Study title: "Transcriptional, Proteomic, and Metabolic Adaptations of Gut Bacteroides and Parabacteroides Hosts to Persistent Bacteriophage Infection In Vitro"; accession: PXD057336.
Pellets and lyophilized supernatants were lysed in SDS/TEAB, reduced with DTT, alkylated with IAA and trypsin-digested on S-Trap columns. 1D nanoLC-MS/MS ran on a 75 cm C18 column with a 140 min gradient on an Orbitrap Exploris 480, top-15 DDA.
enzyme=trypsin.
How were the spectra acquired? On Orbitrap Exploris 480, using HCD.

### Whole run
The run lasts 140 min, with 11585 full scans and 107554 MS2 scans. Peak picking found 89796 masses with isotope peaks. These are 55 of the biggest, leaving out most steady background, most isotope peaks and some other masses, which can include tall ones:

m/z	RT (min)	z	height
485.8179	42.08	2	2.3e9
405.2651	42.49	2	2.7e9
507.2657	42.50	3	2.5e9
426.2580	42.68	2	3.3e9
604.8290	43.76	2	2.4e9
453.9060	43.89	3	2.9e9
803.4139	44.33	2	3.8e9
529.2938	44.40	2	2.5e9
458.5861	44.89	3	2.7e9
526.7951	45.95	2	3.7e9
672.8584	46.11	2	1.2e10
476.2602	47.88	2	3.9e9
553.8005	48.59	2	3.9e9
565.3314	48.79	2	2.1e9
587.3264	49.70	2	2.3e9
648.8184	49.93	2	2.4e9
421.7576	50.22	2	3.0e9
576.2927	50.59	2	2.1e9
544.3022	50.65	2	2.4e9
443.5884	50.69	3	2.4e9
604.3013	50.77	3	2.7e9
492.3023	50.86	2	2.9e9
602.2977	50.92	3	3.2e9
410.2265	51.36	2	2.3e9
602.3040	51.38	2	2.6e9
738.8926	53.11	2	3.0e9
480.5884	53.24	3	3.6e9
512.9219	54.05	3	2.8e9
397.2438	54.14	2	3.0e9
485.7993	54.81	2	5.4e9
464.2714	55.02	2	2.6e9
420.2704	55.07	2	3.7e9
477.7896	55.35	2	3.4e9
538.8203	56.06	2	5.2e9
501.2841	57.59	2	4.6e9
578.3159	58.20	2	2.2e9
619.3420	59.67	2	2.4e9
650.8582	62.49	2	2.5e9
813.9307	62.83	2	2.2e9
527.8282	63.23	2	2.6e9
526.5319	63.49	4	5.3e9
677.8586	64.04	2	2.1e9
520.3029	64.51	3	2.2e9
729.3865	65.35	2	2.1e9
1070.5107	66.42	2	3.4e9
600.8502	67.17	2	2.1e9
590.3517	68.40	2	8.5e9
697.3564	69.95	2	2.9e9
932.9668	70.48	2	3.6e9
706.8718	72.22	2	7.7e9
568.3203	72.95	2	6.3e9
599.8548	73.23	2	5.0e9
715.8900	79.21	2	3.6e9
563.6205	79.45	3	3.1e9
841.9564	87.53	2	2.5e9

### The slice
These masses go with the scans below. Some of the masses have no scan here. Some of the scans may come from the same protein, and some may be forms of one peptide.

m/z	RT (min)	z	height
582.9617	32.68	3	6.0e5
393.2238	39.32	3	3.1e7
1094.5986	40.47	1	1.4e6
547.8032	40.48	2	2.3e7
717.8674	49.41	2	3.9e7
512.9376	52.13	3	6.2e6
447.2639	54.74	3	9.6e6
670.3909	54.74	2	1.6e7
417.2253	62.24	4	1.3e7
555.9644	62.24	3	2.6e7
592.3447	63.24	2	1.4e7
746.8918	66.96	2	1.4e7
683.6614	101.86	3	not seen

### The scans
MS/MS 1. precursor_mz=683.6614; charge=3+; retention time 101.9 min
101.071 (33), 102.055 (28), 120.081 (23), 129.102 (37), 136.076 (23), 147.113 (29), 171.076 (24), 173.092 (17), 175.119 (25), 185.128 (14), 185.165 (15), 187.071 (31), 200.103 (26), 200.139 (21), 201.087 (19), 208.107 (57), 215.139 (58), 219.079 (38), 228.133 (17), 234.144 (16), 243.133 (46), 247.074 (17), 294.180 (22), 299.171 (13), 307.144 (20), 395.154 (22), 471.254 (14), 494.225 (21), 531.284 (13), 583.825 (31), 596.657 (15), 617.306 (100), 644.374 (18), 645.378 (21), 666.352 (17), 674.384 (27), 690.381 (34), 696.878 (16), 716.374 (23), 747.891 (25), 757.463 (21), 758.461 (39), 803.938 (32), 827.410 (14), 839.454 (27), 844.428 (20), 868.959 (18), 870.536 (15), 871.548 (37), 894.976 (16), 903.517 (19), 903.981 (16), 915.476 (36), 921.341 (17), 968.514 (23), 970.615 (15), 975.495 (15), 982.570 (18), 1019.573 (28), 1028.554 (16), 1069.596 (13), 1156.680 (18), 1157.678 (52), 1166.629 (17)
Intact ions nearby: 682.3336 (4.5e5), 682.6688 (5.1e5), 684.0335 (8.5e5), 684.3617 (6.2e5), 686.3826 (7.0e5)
Best candidate: DMSDETLEVIAQVPNVC[+57.0215]K as its M+1 isotope
Chance of being right: 0.99
Protein: tRNA-2-methylthio-N(6)-dimethylallyladenosine synthase (miaB, A0A415NB22, Bacteroides intestinalis)
Peak labels:
imm. Q	101.07
imm. E	102.06
y1-H2O	129.10
y1	147.11
a2	219.08
b2	247.07
int AQV	299.17
y2	307.14
y5	617.31
y6	716.37
y7-NH3	827.41
y7	844.43
y8	915.48
b8	921.34
y9	1028.55

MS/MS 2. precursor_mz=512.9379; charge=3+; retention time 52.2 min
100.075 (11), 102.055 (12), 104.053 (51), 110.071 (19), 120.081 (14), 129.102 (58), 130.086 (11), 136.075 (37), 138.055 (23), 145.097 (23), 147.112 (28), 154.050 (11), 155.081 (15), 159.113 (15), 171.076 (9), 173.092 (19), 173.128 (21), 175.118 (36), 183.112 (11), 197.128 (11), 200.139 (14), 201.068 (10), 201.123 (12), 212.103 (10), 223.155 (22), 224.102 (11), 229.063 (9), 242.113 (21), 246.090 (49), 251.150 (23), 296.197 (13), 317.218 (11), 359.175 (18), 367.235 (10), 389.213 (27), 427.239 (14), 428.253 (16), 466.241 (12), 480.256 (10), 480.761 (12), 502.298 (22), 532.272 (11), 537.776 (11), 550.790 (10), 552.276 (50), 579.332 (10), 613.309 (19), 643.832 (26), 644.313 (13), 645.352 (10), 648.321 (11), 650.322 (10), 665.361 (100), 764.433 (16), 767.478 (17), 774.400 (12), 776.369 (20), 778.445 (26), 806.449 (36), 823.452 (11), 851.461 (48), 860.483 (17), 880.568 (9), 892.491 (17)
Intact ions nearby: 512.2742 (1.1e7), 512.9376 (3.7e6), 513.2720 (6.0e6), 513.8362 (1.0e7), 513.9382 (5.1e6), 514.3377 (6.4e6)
Best candidate: HLPDDVSEEVKIR
Chance of being right: 0.90
Protein: tRNA-2-methylthio-N(6)-dimethylallyladenosine synthase (miaB, A0A415NB22, Bacteroides intestinalis)
Peak labels:
imm. E	102.06
imm. H	110.07
y1	175.12
y3-NH3^2+	200.14
a2	223.16
b2	251.15
y11^2+	643.83
y7	860.48
Probable second peptide in the scan: ATSVYLVDR [z=2] - b2 173.09, y3 389.21, y4 502.30, y5 665.36, y6 764.43, y7 851.46

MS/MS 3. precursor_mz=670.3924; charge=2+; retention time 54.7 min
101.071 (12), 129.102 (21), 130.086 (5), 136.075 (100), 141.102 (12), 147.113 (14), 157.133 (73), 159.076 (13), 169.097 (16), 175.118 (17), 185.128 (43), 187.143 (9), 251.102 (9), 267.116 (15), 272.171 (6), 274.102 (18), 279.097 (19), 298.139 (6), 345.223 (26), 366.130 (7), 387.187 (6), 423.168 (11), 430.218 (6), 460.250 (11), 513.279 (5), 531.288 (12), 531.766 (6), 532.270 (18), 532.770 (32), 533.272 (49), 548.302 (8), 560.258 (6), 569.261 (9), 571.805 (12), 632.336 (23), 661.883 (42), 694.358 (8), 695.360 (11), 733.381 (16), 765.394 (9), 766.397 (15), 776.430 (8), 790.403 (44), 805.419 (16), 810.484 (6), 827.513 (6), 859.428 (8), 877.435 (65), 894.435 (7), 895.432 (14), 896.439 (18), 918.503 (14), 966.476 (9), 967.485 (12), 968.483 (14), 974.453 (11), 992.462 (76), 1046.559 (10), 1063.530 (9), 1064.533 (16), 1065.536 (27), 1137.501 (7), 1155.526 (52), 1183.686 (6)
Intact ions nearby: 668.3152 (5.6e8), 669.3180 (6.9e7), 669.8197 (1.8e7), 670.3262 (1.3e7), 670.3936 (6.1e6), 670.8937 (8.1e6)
Best candidate: RLNEIIALQNR
Chance of being right: 0.90
Protein: tRNA-2-methylthio-N(6)-dimethylallyladenosine synthase (miaB, A0A415NB22, Bacteroides intestinalis)
Peak labels:
imm. Q	101.07
y1	175.12
b4	513.28
prec-NH3^2+	661.88
b7	810.48
y7	827.51
y10	1183.69
Probable second peptide in the scan: ALYDSGTTADGLR [z=2] - b2 185.13, y3 345.22, y4 460.25, y5 531.29, y6 632.34, y7 733.38, y8 790.40, y9 877.44, y10 992.46, y11 1155.53

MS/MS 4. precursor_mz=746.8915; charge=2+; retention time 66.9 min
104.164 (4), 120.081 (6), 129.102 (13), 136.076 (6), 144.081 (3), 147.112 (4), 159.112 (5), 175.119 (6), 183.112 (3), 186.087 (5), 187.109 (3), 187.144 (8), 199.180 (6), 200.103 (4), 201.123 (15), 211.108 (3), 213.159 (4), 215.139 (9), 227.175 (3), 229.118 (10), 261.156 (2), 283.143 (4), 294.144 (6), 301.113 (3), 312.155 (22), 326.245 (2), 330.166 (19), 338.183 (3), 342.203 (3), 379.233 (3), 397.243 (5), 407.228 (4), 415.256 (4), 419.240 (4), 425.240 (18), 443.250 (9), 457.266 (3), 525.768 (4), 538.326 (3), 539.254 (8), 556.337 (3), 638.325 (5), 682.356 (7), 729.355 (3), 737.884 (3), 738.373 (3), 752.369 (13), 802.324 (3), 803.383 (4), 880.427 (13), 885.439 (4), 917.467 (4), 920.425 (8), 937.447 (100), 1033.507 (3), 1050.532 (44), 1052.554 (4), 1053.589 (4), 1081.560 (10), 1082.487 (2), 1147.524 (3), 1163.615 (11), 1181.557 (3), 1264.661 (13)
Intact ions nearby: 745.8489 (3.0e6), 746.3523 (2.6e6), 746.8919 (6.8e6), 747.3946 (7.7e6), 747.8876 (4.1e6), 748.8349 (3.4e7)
Best candidate: EVTLLGQNVNSYR
Chance of being right: 0.99
Protein: tRNA-2-methylthio-N(6)-dimethylallyladenosine synthase (miaB, A0A415NB22, Bacteroides intestinalis)
Peak labels:
imm. Y	136.08
y1	175.12
int GQ	186.09
int TL-CO	187.14
int LL-CO	199.18
a2	201.12
b2-H2O	211.11
int TL	215.14
int LL	227.18
b2	229.12
b3-H2O	312.16
b3	330.17
y2	338.18
a4	415.26
b4-H2O	425.24
b4	443.25
y9^2+	525.77
b5-H2O	538.33
y4	539.25
b5	556.34
y5	638.33
prec-H2O^2+	737.88
prec-NH3^2+	738.37
y6	752.37
y7	880.43
y8-NH3	920.43
y8	937.45
y9-NH3	1033.51
y9	1050.53
y10	1163.62
y11	1264.66

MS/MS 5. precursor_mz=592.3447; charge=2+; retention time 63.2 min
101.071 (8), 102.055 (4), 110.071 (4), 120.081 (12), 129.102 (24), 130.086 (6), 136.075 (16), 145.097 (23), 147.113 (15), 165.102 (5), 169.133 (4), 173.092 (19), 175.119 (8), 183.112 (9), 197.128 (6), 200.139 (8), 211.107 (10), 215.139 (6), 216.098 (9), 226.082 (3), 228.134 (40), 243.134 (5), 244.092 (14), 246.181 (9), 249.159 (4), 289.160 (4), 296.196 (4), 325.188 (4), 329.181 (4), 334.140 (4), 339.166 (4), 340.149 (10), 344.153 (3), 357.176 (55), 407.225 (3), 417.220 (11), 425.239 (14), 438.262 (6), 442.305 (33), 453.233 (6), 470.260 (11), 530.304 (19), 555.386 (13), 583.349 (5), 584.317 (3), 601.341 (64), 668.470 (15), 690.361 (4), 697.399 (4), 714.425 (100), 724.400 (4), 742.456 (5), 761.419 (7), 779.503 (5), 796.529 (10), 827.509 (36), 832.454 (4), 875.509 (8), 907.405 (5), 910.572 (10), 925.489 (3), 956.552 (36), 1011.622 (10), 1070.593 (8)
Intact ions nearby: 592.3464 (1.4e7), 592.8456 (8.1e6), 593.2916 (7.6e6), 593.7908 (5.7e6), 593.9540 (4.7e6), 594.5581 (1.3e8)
Relative to scan 3, the neutral mass is about 156.10 Da lighter. Shared peaks include scan 3's y1 and y7. Shifted by that mass: scan 3's b4 to 357.18 (b3 here).
Best candidate: LNEIIALQNR
Chance of being right: 0.99
Protein: tRNA-2-methylthio-N(6)-dimethylallyladenosine synthase (miaB, A0A415NB22, Bacteroides intestinalis)
Peak labels:
imm. Q	101.07
imm. E	102.06
y1	175.12
a2	200.14
b2-NH3	211.11
int EI-CO	215.14
int NE-CO	216.10
int NE-H2O	226.08
b2	228.13
int EI	243.13
int NE	244.09
y2	289.16
a3	329.18
b3-H2O	339.17
b3-NH3	340.15
b3	357.18
y3	417.22
b4-NH3	453.23
b4	470.26
y4	530.30
b5	583.35
y5-NH3	584.32
y5	601.34
y6-NH3	697.40
y6	714.43
y7	827.51
y8	956.55
y9	1070.59
Probable second peptide in the scan: TATNQLLPVVK [z=2] - y1 147.11, b2 173.09, y2 246.18, y5 555.39, y6 668.47, y7 796.53, y8 910.57, y9 1011.62

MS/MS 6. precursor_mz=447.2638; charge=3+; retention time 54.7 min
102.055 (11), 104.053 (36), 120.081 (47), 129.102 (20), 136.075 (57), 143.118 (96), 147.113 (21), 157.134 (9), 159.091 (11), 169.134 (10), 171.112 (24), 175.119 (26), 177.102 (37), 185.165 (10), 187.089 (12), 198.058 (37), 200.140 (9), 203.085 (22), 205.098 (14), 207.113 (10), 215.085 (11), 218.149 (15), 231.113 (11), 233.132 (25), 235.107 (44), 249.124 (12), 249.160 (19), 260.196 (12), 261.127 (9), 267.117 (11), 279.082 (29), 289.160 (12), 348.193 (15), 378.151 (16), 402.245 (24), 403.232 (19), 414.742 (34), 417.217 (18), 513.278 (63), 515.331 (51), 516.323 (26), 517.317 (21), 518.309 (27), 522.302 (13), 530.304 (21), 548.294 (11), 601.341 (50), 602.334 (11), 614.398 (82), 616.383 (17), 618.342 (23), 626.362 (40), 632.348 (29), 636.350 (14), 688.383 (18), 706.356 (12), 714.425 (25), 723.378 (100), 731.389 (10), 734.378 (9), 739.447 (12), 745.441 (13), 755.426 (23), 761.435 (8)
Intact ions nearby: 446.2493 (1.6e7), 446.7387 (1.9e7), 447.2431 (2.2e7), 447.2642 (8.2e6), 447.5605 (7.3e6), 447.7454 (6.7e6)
Against scan 5, the neutral mass is about 156.09 Da heavier. The peaks in common include that scan's y1, y2, y3, y4, y5 and y6. Shifted by that mass: scan 5's b3 to 513.28 (b4 here), b4 to 626.36 (b5 here), b5 to 739.45 (b6 here).
Best candidate: RLNEIIALQNR
Chance of being right: 0.99
Protein: tRNA-2-methylthio-N(6)-dimethylallyladenosine synthase (miaB, A0A415NB22, Bacteroides intestinalis)
Peak labels:
imm. E	102.06
y1	175.12
y2	289.16
y3	417.22
b4	513.28
y4	530.30
y5	601.34
b5	626.36
y6	714.43
b6	739.45
Probable second peptide in the scan: M[+15.9949]MVILNR [z=2] - b2 279.08, b3 378.15, y3 402.25, y4 515.33, y5 614.40, y6 745.44

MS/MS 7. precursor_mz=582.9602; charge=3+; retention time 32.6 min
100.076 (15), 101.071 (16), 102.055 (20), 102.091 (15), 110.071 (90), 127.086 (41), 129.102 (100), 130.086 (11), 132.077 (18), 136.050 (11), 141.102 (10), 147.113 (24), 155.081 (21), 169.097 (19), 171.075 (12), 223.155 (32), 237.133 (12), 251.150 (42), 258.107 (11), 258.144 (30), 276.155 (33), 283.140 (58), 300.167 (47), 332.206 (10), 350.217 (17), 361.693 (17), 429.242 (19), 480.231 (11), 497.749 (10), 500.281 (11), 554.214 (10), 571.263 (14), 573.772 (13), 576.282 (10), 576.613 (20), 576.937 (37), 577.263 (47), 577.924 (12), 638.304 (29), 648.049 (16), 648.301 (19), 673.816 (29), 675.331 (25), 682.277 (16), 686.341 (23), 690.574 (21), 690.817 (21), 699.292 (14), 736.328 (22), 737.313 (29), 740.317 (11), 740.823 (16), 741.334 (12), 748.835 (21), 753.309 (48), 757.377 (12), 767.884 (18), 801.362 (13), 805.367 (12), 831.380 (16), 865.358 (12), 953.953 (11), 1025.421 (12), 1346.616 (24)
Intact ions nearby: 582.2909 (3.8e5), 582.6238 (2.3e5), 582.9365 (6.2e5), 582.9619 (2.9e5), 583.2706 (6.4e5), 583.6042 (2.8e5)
Best candidate: not identified

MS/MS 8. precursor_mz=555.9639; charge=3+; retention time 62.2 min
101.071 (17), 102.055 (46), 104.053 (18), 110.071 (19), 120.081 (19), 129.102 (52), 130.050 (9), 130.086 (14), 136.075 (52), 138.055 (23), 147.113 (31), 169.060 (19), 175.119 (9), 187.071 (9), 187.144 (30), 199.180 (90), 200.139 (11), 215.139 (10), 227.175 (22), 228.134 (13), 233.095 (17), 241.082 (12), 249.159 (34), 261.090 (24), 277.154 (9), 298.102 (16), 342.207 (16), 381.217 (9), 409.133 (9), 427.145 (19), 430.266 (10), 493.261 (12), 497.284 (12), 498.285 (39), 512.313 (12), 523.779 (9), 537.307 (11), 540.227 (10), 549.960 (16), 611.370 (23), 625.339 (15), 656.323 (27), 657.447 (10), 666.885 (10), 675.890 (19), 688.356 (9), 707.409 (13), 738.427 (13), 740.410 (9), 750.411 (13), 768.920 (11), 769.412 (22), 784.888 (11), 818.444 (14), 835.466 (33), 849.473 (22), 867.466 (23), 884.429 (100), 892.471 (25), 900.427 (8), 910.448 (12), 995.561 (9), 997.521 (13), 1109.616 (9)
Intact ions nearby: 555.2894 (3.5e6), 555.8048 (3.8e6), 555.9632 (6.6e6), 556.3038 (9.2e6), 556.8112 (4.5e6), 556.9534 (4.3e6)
Best candidate: EGEELIKELQNHVK
Chance of being right: 0.99
Protein: Acetyl-CoA synthetase (DWX27_22210, A0A3E4KXC3, Bacteroides intestinalis)
Peak labels:
imm. Q	101.07
a1	102.06
imm. H	110.07
y1-H2O	129.10
y1-NH3	130.09
y1	147.11
b2-H2O	169.06
b2	187.07
b3-H2O	298.10
b4-H2O	427.15
y4	497.28
y8^2+	498.29
b5-H2O	540.23
prec-H2O^3+	549.96
y10^2+	611.37
y5	625.34
y11-H2O^2+	666.89
y11^2+	675.89
y6	738.43
y12^2+	740.41
y13^2+	768.92
y7	867.47
b8-H2O	910.45
y8	995.56

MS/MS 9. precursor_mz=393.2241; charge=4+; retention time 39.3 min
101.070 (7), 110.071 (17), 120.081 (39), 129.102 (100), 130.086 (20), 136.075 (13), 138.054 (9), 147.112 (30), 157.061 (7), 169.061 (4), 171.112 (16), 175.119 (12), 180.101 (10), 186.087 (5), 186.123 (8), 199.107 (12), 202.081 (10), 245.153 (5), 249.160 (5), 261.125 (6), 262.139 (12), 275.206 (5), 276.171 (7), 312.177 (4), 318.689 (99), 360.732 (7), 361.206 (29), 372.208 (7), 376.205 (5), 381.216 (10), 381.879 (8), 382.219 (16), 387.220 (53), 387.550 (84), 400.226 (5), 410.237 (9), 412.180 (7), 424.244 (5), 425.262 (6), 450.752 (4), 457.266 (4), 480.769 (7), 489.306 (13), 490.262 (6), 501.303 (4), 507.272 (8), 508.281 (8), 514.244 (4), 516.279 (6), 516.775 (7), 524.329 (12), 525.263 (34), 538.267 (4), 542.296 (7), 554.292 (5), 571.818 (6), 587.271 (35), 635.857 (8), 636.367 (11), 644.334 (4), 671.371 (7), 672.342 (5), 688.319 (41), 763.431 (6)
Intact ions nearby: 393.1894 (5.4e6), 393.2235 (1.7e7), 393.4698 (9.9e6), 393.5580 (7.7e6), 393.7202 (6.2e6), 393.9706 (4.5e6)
Best candidate: none found

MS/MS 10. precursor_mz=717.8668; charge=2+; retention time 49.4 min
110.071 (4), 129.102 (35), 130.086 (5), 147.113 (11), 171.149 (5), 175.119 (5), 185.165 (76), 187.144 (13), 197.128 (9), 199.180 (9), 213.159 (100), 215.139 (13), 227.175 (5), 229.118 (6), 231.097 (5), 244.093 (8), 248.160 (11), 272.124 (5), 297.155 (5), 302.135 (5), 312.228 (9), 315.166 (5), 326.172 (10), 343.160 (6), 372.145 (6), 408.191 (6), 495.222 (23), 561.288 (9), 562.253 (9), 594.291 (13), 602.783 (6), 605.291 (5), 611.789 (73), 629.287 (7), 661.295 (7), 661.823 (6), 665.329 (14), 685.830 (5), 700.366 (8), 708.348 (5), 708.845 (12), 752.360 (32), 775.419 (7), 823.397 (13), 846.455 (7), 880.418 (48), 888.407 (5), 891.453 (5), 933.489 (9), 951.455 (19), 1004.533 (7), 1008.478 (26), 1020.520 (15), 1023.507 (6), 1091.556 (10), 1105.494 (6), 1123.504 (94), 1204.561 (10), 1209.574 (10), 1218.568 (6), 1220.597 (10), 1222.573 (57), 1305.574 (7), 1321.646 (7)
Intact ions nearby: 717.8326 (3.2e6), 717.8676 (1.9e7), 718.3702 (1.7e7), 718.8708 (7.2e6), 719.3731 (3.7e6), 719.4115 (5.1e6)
Best candidate: ITEASSATLKGEEV
Chance of being right: 0.90
Protein: tRNA-2-methylthio-N(6)-dimethylallyladenosine synthase (miaB, A0A415NB22, Bacteroides intestinalis)
Peak labels:
a2	187.14
b2-H2O	197.13
b2	215.14
y2-H2O	229.12
b3-H2O	326.17
y5	561.29
y7	775.42
y8	846.46
y9	933.49
y10	1020.52
y11	1091.56
y12	1220.60
y13	1321.65

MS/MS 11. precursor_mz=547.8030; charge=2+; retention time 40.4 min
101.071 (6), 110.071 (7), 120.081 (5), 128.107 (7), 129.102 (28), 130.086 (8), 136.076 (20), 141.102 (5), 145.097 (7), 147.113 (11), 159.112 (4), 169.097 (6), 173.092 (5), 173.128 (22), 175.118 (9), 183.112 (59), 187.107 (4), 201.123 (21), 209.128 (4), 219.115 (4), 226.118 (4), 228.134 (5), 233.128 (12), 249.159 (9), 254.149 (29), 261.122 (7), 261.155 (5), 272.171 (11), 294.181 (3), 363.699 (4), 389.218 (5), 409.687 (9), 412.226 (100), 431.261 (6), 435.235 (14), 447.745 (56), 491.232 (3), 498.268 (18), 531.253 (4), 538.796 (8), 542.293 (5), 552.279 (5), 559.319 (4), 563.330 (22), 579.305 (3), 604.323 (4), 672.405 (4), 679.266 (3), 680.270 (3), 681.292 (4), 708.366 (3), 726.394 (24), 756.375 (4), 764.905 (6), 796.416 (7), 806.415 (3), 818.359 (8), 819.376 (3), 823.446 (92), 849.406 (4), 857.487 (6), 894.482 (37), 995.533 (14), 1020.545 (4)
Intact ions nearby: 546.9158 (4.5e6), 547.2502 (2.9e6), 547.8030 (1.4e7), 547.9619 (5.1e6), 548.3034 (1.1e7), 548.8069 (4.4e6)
Best candidate: VTAPYKYPR
Chance of being right: 0.99
Protein: Acetyl-CoA synthetase (DWX27_22210, A0A3E4KXC3, Bacteroides intestinalis)
Peak labels:
imm. Y	136.08
int AP-CO	141.10
int TA-CO	145.10
int AP	169.10
int TA	173.09
a2	173.13
y1	175.12
b2-H2O	183.11
b2	201.12
int PY-CO	233.13
b3-H2O	254.15
int PY	261.12
y2	272.17
y5^2+	363.70
int PYK	389.22
y3	435.24
y7^2+	447.75
y8^2+	498.27
prec-H2O^2+	538.80
int PYKY	552.28
y4	563.33
y5	726.39
b7-NH3	806.42
y7	894.48
y8	995.53
Probable second peptide in the scan: LNEKHYGQLQGLNK [z=3] - y1 147.11, b2 228.13, y2 261.16, y4 431.26, y5 559.32, y6 672.41, y8 857.49, y9 1020.55

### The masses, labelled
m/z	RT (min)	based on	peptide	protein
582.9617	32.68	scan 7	not assigned	-
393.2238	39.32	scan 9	not assigned	-
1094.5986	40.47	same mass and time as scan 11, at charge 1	VTAPYKYPR	Acetyl-CoA synthetase (A0A3E4KXC3)
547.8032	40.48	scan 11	VTAPYKYPR	Acetyl-CoA synthetase (A0A3E4KXC3)
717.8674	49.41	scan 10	ITEASSATLKGEEV	miaB
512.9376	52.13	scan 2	HLPDDVSEEVKIR	miaB
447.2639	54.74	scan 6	RLNEIIALQNR	miaB
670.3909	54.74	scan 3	RLNEIIALQNR	miaB
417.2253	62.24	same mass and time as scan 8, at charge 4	EGEELIKELQNHVK	Acetyl-CoA synthetase (A0A3E4KXC3)
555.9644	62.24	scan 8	EGEELIKELQNHVK	Acetyl-CoA synthetase (A0A3E4KXC3)
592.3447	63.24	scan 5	LNEIIALQNR	miaB
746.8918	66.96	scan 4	EVTLLGQNVNSYR	miaB
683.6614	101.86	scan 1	DMSDETLEVIAQVPNVC[+57.0215]K as its M+1 isotope	miaB

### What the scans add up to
- Scans 1, 2, 3, 4, 5, 6 and 10: 6 peptides of tRNA-2-methylthio-N(6)-dimethylallyladenosine synthase (miaB, A0A415NB22, Bacteroides intestinalis). These scans cover residues 209-221, 257-274, 363-386 and 442-455 of its 455 residues.
- Scans 8 and 11: 2 peptides of Acetyl-CoA synthetase (DWX27_22210, A0A3E4KXC3, Bacteroides intestinalis). These scans cover residues 501-514 and 516-524 of its 551 residues.